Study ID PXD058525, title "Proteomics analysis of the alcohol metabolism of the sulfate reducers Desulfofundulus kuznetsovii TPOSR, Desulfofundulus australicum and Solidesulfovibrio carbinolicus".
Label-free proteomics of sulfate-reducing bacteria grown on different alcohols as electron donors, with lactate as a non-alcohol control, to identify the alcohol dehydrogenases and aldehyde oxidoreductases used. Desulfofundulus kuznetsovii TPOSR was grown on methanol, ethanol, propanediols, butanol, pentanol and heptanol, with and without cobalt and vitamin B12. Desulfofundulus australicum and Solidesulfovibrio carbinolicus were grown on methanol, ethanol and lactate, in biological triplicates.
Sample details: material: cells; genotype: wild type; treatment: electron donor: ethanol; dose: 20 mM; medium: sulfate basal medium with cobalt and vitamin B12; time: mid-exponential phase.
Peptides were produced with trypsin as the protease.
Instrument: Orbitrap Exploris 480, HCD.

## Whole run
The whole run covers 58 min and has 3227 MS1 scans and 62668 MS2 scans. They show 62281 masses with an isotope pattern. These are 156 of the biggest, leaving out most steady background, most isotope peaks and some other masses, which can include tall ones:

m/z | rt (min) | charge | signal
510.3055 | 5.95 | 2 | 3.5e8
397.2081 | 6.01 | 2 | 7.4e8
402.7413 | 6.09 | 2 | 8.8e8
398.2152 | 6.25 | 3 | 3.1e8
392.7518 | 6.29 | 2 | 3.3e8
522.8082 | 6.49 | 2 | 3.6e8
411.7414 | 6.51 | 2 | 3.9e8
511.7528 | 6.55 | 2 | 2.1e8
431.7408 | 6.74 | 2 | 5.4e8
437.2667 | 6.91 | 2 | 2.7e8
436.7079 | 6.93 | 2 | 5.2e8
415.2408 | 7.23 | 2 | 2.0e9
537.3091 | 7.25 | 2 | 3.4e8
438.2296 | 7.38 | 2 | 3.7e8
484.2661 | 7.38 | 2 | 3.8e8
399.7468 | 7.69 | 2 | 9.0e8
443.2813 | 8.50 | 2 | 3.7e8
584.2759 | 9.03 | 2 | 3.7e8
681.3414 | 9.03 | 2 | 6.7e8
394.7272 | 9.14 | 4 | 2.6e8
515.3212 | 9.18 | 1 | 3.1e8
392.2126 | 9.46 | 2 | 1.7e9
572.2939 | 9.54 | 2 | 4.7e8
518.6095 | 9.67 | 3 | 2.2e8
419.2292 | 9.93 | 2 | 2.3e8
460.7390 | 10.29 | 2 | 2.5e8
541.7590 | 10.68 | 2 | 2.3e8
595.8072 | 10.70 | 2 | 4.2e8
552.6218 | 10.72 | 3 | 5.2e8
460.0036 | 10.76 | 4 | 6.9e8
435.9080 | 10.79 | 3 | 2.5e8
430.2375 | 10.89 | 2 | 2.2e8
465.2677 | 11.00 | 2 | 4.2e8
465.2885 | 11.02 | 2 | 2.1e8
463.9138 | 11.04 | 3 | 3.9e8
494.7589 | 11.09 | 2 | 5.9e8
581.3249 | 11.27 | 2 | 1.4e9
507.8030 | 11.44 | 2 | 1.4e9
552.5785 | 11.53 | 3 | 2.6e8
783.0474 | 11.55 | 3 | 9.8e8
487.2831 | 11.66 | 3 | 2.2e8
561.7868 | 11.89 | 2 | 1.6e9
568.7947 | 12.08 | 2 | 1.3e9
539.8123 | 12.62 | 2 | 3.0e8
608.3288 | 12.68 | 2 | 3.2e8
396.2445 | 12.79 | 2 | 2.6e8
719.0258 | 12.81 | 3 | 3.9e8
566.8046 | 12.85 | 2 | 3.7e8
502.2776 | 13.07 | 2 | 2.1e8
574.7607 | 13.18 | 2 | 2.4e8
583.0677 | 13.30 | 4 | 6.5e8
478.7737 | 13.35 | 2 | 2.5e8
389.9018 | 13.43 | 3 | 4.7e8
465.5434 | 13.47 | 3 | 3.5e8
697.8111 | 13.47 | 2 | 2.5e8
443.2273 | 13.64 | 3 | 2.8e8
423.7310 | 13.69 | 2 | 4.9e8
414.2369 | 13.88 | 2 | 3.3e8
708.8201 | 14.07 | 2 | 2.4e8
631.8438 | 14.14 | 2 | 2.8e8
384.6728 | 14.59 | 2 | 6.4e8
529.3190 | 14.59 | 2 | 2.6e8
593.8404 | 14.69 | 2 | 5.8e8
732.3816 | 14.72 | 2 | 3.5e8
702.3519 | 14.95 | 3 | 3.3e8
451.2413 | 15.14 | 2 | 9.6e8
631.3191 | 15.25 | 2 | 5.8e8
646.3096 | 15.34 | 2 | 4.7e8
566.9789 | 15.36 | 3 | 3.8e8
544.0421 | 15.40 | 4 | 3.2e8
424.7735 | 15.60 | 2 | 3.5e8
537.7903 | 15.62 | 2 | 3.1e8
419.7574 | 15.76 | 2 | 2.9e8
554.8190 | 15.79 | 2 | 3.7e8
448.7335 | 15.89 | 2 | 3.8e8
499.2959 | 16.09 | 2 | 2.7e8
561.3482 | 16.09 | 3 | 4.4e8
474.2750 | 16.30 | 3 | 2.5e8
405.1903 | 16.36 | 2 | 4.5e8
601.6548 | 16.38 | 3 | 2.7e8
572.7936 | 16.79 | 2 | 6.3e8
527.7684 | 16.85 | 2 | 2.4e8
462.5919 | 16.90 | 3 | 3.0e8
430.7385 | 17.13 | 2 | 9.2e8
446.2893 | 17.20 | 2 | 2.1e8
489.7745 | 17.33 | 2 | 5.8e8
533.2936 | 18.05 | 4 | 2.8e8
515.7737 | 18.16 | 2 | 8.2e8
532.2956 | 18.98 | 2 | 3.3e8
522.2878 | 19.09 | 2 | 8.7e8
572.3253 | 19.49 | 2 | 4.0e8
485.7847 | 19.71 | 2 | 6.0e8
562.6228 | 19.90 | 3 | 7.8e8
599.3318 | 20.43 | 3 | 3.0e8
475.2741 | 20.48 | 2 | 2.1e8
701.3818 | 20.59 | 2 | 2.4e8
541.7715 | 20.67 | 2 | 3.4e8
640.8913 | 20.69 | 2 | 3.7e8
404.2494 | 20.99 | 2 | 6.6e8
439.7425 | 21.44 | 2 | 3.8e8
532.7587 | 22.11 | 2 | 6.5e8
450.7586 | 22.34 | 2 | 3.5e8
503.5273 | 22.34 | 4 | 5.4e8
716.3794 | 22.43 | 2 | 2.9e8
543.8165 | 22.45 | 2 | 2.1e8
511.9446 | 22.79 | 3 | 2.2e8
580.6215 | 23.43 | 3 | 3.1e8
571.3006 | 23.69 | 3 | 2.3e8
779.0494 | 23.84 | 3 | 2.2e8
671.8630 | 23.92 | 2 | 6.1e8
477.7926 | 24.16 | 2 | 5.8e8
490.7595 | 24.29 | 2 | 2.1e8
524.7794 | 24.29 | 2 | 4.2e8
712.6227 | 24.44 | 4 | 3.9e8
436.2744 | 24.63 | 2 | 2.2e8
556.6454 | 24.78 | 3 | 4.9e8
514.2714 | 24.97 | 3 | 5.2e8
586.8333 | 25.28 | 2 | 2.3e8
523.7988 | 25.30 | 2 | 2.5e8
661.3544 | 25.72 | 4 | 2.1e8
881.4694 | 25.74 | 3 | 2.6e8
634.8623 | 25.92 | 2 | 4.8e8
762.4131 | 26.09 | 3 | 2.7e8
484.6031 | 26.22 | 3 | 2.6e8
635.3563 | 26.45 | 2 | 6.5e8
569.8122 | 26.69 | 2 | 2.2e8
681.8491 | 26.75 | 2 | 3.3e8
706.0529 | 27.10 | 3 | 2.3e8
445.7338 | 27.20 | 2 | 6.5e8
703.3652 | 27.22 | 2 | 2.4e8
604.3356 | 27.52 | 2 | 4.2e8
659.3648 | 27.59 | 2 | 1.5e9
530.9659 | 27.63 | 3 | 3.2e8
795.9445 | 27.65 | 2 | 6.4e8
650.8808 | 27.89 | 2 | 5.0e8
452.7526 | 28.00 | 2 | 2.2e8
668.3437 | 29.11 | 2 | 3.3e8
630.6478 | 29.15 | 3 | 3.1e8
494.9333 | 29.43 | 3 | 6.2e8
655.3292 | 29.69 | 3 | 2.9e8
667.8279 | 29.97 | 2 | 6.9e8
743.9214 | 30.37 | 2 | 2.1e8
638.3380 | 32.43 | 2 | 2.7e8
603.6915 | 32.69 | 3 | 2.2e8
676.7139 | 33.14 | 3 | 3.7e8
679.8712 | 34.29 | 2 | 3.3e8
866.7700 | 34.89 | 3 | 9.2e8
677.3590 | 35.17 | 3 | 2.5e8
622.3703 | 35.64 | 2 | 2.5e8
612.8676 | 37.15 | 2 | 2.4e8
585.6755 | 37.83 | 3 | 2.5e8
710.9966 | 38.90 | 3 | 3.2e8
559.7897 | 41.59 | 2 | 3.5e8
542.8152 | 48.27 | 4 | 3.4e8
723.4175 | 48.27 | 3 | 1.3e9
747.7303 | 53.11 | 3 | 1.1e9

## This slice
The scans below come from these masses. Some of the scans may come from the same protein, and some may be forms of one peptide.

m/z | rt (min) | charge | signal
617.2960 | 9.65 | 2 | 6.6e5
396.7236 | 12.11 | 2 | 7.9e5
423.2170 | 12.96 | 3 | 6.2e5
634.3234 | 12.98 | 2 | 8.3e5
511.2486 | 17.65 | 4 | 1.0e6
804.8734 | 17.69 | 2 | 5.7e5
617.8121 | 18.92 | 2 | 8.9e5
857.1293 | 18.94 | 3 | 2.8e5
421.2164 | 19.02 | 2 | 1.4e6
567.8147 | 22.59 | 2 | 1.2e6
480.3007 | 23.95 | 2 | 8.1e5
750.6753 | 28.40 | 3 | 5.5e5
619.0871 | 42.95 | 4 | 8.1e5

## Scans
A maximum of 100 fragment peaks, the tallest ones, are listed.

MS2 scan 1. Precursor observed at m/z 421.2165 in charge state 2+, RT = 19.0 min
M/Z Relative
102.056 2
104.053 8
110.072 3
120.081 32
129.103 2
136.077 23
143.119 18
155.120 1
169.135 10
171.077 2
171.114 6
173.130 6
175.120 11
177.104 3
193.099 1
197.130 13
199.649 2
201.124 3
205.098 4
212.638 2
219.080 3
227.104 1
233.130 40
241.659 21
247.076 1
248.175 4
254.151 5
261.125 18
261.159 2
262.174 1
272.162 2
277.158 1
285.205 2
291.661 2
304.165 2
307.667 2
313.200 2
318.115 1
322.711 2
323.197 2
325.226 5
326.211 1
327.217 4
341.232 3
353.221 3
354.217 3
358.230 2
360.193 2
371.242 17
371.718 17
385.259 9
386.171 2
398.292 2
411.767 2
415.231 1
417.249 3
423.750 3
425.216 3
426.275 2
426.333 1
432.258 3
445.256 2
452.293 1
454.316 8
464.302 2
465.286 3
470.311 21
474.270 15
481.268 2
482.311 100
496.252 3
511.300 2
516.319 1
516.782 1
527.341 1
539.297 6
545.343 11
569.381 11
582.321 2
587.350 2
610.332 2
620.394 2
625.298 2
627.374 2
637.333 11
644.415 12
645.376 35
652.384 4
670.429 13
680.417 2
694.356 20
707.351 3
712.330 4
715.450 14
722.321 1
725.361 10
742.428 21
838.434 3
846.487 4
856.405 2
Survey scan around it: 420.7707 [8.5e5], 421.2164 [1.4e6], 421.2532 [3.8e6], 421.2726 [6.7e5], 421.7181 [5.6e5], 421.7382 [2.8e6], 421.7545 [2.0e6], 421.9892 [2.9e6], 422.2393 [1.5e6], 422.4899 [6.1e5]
Peak assignments: 175.120 -> y1 +R | 304.165 -> y2 +E | 417.249 -> y3 +I | 474.270 -> y4 +G | 637.333 -> y5 +Y | 694.356 -> y6 +G | 205.098 -> b2 +FG | 177.104 -> a2 | 102.056 -> imm E | 120.081 -> imm F | 136.077 -> imm Y
Rank 1: FGYGIER [strong]
Probable second peptide in the scan: LGRVPEADMAVIREK/4 at m/z 421.74, with 171.114 -> b2 | 327.217 -> b3 | 432.258 -> y3 | 545.343 -> y4 | 644.415 -> y5 | 652.384 -> b6 | 715.450 -> y6 | 846.487 -> y7

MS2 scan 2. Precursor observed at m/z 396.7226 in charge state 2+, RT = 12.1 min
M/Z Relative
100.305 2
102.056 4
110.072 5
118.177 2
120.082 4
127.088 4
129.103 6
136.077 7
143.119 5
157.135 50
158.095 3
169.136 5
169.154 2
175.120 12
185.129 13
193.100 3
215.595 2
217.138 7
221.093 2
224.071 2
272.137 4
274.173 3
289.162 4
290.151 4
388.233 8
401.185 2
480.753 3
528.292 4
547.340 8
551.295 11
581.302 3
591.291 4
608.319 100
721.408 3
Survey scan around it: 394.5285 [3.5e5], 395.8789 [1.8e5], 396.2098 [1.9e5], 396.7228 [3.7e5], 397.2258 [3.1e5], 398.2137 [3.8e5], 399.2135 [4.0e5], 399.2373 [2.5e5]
Peak assignments: 175.120 -> y1 +R | 289.162 -> y2 +N | 388.233 -> y3 +V | 551.295 -> y4 +Y | 608.319 -> y5 +G | 721.408 -> y6 +L | 185.129 -> b2 +AL | 158.095 -> y1-NH3 | 272.137 -> y2-NH3 | 591.291 -> y5-NH3 | 157.135 -> a2 | 193.100 -> internal GY-CO | 221.093 -> internal GY | 136.077 -> imm Y
Rank 1: ALGYVNR [very strong]

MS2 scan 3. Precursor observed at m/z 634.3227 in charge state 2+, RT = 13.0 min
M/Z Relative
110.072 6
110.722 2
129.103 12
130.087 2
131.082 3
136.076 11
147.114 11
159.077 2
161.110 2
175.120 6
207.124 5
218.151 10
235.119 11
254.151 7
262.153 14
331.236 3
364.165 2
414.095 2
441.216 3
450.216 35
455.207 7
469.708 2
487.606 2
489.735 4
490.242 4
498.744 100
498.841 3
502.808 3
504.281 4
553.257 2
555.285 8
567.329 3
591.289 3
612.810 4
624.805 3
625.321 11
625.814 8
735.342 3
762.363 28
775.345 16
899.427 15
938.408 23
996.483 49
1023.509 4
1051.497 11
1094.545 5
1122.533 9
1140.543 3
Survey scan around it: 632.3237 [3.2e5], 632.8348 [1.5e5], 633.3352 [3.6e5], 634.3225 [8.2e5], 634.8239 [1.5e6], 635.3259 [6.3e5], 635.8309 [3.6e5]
Peak assignments: 175.120 -> y1 +R | 262.153 -> y2 +S | 504.281 -> y4 +LE | 762.363 -> y6 +EE | 899.427 -> y7 +H | 450.216 -> y7++ | 996.483 -> y8 +P | 498.744 -> y8++ | 555.285 -> y9++ +L | 159.077 -> b2 +AS | 441.216 -> y7-H2O++ | 489.735 -> y8-H2O++ | 254.151 -> b3-H2O | 131.082 -> a2 | 625.321 -> prec-H2O++ | 625.814 -> prec-NH3++ | 207.124 -> internal PH-CO | 235.119 -> internal PH | 364.165 -> internal PHE | 110.072 -> imm H
Rank 1: ASLPHEELESR [very strong]

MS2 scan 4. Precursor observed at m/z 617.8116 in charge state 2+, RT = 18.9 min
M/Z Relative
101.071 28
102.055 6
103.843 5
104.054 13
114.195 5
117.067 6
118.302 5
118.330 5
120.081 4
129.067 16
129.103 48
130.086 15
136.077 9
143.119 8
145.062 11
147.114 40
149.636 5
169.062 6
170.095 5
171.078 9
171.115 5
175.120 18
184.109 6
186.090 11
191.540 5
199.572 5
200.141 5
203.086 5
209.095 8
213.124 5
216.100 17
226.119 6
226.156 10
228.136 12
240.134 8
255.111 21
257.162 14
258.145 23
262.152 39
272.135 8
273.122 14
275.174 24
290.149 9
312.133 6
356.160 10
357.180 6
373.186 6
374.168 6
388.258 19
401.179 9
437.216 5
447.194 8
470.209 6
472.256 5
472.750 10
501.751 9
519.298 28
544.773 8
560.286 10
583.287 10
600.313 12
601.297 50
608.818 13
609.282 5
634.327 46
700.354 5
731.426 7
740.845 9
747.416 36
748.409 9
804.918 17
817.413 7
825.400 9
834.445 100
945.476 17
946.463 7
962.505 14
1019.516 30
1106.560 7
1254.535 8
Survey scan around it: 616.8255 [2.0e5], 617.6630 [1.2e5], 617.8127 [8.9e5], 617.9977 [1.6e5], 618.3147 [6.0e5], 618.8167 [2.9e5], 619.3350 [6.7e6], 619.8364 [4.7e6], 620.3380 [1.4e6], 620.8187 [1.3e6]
Peak assignments: 147.114 -> y1 +K | 275.174 -> y2 +Q | 388.258 -> y3 +L | 519.298 -> y4 +M | 634.327 -> y5 +D | 747.416 -> y6 +L | 834.445 -> y7 +S | 962.505 -> y8 +Q | 1019.516 -> y9 +G | 1106.560 -> y10 +S | 129.067 -> b2 +AG | 216.100 -> b3 +S | 273.122 -> b4 +G | 401.179 -> b5 +Q | 601.297 -> b7 +SL | 129.103 -> y1-H2O | 130.086 -> y1-NH3 | 257.162 -> y2-H2O | 258.145 -> y2-NH3 | 817.413 -> y7-NH3 | 945.476 -> y8-NH3 | 472.750 -> y8-H2O++ | 501.751 -> y9-NH3++ | 544.773 -> y10-H2O++ | 255.111 -> b4-H2O | 470.209 -> b6-H2O | 583.287 -> b7-H2O | 101.071 -> a2 | 373.186 -> a5 | 117.067 -> internal GS-CO | 145.062 -> internal GS | 186.090 -> internal GQ | 447.194 -> internal SLDM | 104.054 -> imm M
Rank 1: AGSGQSLDMLQK [very strong]

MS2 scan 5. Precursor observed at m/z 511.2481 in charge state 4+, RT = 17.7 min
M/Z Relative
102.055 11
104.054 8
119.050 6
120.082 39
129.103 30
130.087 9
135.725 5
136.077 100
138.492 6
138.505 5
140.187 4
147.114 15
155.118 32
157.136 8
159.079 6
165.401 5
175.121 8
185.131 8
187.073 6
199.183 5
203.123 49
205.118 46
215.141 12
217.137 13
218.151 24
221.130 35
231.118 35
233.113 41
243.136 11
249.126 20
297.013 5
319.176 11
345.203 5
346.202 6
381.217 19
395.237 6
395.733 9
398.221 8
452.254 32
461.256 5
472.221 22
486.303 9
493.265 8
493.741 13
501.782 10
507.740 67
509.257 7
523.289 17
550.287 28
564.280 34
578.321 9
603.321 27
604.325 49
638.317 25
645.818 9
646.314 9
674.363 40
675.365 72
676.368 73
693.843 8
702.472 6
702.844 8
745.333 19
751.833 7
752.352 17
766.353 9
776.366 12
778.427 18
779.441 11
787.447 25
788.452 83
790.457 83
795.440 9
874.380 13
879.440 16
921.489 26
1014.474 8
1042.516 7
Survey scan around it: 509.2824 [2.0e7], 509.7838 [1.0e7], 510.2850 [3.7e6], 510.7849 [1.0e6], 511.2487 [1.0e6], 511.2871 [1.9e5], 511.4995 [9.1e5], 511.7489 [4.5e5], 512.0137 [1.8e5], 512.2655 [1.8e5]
Peak assignments: 147.114 -> y1 +K | 218.151 -> y2 +A | 381.217 -> y3 +Y | 452.254 -> y4 +A | 523.289 -> y5 +A | 638.317 -> y6 +D | 752.352 -> y7 +N | 550.287 -> y10++ +ALY | 249.126 -> b2 +TF | 472.221 -> b9++ | 1014.474 -> b10 +A | 507.740 -> b10++ | 564.280 -> b11++ +L | 645.818 -> b12++ +Y | 702.844 -> b13++ +N | 129.103 -> y1-H2O | 130.087 -> y1-NH3 | 231.118 -> b2-H2O | 693.843 -> b13-H2O++ | 751.833 -> b14-NH3++ | 221.130 -> a2 | 102.055 -> imm E | 120.082 -> imm F | 136.077 -> imm Y | 646.314 -> b12++ isotope
Rank 1: TFGKDAHGEALYNDAAYAK [very strong]

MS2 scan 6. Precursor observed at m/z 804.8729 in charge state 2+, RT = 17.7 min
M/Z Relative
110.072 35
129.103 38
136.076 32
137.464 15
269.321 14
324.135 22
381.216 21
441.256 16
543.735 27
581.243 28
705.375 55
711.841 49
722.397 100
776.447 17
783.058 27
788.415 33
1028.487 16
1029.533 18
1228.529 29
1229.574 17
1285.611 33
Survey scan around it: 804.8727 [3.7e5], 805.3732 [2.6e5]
Peak assignments: 381.216 -> y3 +YAK | 1028.487 -> y9 | 1285.611 -> y12 +GEA | 711.841 -> y13++ +H | 324.135 -> b3 +DAH | 581.243 -> b6 +GEA | 543.735 -> b10++ | 1228.529 -> b12 +AA | 129.103 -> y1-H2O | 110.072 -> imm H | 136.076 -> imm Y
Rank 1: DAHGEALYNDAAYAK [strong]

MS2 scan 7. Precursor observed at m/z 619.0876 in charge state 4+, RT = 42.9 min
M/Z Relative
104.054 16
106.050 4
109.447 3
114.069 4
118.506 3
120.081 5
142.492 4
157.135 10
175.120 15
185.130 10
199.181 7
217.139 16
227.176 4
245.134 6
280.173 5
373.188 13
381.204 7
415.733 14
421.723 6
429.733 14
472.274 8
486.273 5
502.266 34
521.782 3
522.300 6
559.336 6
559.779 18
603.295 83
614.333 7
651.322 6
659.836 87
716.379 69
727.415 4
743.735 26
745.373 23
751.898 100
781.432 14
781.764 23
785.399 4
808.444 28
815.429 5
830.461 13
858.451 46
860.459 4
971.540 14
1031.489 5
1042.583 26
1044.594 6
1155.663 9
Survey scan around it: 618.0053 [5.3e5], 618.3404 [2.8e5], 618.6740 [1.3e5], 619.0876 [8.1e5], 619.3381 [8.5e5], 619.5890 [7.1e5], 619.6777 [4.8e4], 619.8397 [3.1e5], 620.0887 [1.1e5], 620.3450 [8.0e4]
Peak assignments: 175.120 -> y1 +R | 559.336 -> y4 +RVE | 280.173 -> y4++ | 381.204 -> y6++ +SD | 502.266 -> y8++ +LE | 559.779 -> y9++ +D | 603.295 -> y10++ +S | 659.836 -> y11++ +L | 716.379 -> y12++ +L | 751.898 -> y13++ +A | 808.444 -> y14++ +L | 743.735 -> y19+++ | 781.432 -> y20+++ +L | 245.134 -> b2 +ML | 745.373 -> b6 | 373.188 -> b6++ | 858.451 -> b7 +L | 429.733 -> b7++ | 971.540 -> b8 +L | 486.273 -> b8++ | 1042.583 -> b9 +A | 521.782 -> b9++ | 1155.663 -> b10 +L | 651.322 -> y11-NH3++ | 217.139 -> a2 | 830.461 -> a7 | 157.135 -> internal LA-CO | 185.130 -> internal LA | 199.181 -> internal LL-CO | 227.176 -> internal LL | 104.054 -> imm M | 781.764 -> y20+++ isotope
Rank 1: MLTRDQLLALLSDLESDRVER [very strong]

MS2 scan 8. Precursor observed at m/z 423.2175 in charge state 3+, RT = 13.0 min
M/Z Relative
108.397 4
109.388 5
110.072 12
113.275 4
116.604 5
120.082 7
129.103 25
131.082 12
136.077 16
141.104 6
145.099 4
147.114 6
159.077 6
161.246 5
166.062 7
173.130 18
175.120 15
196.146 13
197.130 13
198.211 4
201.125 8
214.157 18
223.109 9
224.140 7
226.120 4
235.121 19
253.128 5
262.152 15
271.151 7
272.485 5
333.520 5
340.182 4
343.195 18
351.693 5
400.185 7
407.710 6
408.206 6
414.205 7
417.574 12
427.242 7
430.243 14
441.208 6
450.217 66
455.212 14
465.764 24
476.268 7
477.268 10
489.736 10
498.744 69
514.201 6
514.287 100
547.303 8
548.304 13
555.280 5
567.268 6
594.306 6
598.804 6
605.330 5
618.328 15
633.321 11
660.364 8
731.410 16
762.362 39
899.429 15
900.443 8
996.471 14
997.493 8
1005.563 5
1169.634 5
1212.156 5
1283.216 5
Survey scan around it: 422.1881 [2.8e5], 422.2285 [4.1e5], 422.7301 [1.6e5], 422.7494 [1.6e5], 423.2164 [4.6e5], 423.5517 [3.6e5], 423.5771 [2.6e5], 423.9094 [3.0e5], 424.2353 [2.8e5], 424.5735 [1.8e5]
Same neutral mass as scan 3, in a different charge state and at about the same time. Recurring here: that scan's y1, y2, y6, y7, y7++, y8, y8++ and y9++.
Peak assignments: 175.120 -> y1 +R | 262.152 -> y2 +S | 633.321 -> y5 +ELE | 762.362 -> y6 +E | 899.429 -> y7 +H | 450.217 -> y7++ | 996.471 -> y8 +P | 498.744 -> y8++ | 555.280 -> y9++ +L | 598.804 -> y10++ +S | 159.077 -> b2 +AS | 441.208 -> y7-H2O++ | 489.736 -> y8-H2O++ | 131.082 -> a2 | 110.072 -> imm H
Rank 1: ASLPHEELESR [very strong]

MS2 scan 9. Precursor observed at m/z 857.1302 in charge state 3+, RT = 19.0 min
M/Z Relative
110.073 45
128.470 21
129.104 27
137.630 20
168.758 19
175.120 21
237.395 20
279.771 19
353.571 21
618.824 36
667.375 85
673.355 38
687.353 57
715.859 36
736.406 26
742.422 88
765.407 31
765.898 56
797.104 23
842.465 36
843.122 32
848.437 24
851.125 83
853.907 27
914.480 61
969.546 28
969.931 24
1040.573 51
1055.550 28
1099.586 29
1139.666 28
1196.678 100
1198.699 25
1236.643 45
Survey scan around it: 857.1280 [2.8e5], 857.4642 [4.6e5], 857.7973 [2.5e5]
Peak assignments: 175.120 -> y1 +R | 742.422 -> y7 | 969.546 -> y9 +NL | 1040.573 -> y10 +A | 1139.666 -> y11 +V | 1196.678 -> y12 +G | 667.375 -> y13++ +H | 1099.586 -> b10 | 1236.643 -> b11 +H | 618.824 -> b11++ | 687.353 -> b12++ +H | 715.859 -> b13++ +G | 765.407 -> b14++ +V | 914.480 -> b17++ +ANL | 1055.550 -> b20++ +PGQ | 851.125 -> prec-H2O+++ | 110.073 -> imm H
Rank 1: SRDTTPVQLTHHGVANLPGQATLR [strong]

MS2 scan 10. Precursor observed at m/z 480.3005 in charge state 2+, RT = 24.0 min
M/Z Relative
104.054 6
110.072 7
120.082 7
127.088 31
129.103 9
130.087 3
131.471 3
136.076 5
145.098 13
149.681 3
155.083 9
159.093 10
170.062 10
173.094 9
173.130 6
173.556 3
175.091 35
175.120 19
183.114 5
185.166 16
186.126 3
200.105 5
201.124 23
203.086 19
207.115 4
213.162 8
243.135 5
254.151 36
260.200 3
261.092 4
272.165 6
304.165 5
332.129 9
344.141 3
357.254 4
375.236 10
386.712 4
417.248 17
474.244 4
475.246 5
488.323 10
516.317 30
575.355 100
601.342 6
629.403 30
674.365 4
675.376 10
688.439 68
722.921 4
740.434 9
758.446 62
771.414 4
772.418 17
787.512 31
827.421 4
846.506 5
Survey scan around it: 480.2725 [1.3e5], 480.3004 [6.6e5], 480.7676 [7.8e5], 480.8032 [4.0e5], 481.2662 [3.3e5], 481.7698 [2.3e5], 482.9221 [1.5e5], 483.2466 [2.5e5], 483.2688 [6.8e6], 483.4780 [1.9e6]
Peak assignments: 175.120 -> y1 +R | 375.236 -> y3 +VT | 488.323 -> y4 +I | 575.355 -> y5 +S | 688.439 -> y6 +I | 787.512 -> y7 +V | 173.094 -> b2 +AT | 272.165 -> b3 +V | 155.083 -> b2-H2O | 254.151 -> b3-H2O | 145.098 -> a2
Rank 1: ATVISIVTR [very strong]

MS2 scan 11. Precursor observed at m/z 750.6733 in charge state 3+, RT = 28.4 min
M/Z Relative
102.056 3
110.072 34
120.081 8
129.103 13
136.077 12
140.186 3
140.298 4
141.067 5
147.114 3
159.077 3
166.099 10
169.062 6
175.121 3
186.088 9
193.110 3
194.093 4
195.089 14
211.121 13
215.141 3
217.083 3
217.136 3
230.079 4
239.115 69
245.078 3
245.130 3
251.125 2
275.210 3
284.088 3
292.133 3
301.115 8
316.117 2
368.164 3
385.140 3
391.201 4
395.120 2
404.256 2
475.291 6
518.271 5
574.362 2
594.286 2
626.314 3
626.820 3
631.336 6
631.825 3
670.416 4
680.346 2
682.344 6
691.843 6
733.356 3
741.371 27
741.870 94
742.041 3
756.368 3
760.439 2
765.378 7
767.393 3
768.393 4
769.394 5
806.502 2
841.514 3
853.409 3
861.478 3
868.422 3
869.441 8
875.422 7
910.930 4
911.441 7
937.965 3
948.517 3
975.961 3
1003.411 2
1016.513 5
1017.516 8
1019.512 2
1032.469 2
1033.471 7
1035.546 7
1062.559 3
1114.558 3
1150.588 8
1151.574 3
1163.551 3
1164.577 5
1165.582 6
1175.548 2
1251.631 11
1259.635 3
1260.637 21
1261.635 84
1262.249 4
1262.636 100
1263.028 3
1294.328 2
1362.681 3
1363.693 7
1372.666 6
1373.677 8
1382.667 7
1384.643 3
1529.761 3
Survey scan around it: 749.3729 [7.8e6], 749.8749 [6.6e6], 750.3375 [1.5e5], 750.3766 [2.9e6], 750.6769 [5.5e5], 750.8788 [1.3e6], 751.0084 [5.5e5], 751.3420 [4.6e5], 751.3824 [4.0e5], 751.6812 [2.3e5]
Peak assignments: 147.114 -> y1 +K | 275.210 -> y2 +K | 404.256 -> y3 +E | 475.291 -> y4 +A | 574.362 -> y5 +V | 760.439 -> y6 +W | 861.478 -> y7 +T | 948.517 -> y8 +S | 1035.546 -> y9 +S | 518.271 -> y9++ | 1150.588 -> y10 +D | 1251.631 -> y11 +T | 626.314 -> y11++ | 1382.667 -> y12 +M | 691.843 -> y12++ | 1529.761 -> y13 +F | 765.378 -> y13++ | 875.422 -> y15++ +GY | 910.930 -> y16++ +A | 186.088 -> b2 +AN | 301.115 -> b3 +D | 129.103 -> y1-H2O | 1017.516 -> y9-H2O | 756.368 -> y13-H2O++ | 169.062 -> b2-NH3 | 284.088 -> b3-NH3 | 102.056 -> imm E | 120.081 -> imm F | 136.077 -> imm Y | 626.820 -> y11++ isotope
Rank 1: ANDEAGYFMTDSSTWVAEKK [strong]

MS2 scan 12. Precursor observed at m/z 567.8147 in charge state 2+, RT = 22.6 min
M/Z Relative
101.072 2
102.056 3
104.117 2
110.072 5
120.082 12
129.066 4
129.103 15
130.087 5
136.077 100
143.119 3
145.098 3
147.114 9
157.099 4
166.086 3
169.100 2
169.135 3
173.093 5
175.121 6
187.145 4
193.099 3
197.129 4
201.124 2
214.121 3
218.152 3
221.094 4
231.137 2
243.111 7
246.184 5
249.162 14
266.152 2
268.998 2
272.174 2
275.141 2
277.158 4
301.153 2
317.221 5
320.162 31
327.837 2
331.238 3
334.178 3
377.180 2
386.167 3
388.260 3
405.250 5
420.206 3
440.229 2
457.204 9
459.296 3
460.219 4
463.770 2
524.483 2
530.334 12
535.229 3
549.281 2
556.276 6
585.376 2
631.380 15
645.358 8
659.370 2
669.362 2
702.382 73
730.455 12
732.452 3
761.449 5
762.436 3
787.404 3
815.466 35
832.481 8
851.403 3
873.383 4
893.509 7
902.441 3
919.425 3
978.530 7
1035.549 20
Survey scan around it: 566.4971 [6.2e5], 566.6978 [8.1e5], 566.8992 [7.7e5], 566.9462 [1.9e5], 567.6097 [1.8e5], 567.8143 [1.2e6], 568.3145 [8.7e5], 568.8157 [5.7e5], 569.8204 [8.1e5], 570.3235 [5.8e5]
Peak assignments: 147.114 -> y1 +K | 246.184 -> y2 +V | 317.221 -> y3 +A | 388.260 -> y4 +A | 459.296 -> y5 +A | 530.334 -> y6 +A | 645.358 -> y7 +D | 702.382 -> y8 +G | 815.466 -> y9 +L | 978.530 -> y10 +Y | 1035.549 -> y11 +G | 157.099 -> b2 +VG | 320.162 -> b3 +Y | 130.087 -> y1-NH3 | 129.103 -> a2 | 193.099 -> internal GY-CO | 214.121 -> internal AAA | 221.094 -> internal GY | 249.162 -> internal YL-CO | 277.158 -> internal YL | 334.178 -> internal GYL | 136.077 -> imm Y
Rank 1: VGYLGDAAAAVK [very strong]

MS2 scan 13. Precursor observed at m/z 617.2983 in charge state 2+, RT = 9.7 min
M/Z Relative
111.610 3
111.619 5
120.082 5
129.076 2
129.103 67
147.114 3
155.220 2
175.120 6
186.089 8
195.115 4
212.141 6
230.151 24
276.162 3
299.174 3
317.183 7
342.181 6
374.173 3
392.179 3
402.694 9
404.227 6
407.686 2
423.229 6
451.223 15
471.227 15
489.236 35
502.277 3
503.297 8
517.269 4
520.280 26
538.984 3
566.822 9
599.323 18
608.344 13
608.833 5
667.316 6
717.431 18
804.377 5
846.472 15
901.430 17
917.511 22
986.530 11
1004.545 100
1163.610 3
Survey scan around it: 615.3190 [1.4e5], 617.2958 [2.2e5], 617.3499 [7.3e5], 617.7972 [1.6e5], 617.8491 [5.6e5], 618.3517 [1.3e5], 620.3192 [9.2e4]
Peak assignments: 175.120 -> y1 +R | 667.316 -> y5 | 804.377 -> y6 +H | 402.694 -> y6++ | 901.430 -> y7 +P | 451.223 -> y7++ | 186.089 -> b2 +AN | 120.082 -> imm F
Rank 1: ANFPHQNSYR [strong]
Probable second peptide in the scan: TKSAETLVQTR/2 at m/z 617.35, with 230.151 -> b2 | 317.183 -> b3 | 404.227 -> y3 | 503.297 -> y4 | 517.269 -> b5 | 717.431 -> y6 | 846.472 -> y7 | 917.511 -> y8 | 1004.545 -> y9

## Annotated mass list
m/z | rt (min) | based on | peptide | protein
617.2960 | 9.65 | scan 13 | ANFPHQNSYR | Transcriptional regulator (A0A4P6HPH3)
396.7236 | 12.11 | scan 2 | ALGYVNR | Transcriptional regulator (A0A4P6HPH3)
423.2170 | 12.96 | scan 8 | ASLPHEELESR | ABC transporter ATP-binding protein (A0A4P6HLA4)
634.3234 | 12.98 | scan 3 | ASLPHEELESR | ABC transporter ATP-binding protein (A0A4P6HLA4)
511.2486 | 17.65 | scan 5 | TFGKDAHGEALYNDAAYAK | ABC transporter substrate-binding protein (A0A4P6HL09)
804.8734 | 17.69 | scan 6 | DAHGEALYNDAAYAK | ABC transporter substrate-binding protein (A0A4P6HL09)
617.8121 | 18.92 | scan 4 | AGSGQSLDMLQK | ABC transporter substrate-binding protein (A0A4P6HL09)
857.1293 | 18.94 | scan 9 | SRDTTPVQLTHHGVANLPGQATLR | ABC transporter ATP-binding protein (A0A4P6HLA4)
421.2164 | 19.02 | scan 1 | FGYGIER | Transcriptional regulator (A0A4P6HPH3)
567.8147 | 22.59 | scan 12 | VGYLGDAAAAVK | ABC transporter ATP-binding protein (A0A4P6HLA4)
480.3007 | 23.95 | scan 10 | ATVISIVTR | ABC transporter ATP-binding protein (A0A4P6HLA4)
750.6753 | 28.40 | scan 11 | ANDEAGYFMTDSSTWVAEKK | ABC transporter substrate-binding protein (A0A4P6HL09)
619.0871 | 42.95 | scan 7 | MLTRDQLLALLSDLESDRVER | Transcriptional regulator (A0A4P6HPH3)

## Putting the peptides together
- Scans 1, 2, 7 and 13: 4 peptides of Transcriptional regulator (C3Y92_17830, A0A4P6HPH3, Solidesulfovibrio carbinolicus). These scans cover residues 1-21, 331-340 and 350-363 of its 394 residues.
- Scans 3, 8, 9, 10 and 12: 4 peptides of ABC transporter ATP-binding protein (C3Y92_12095, A0A4P6HLA4, Solidesulfovibrio carbinolicus). These scans cover residues 227-238, 399-418 and 428-451 of its 459 residues.
- Scans 4, 5, 6 and 11: 4 peptides of ABC transporter substrate-binding protein (C3Y92_00210, A0A4P6HL09, Solidesulfovibrio carbinolicus). These scans cover residues 68-79, 188-207 and 260-278 of its 281 residues.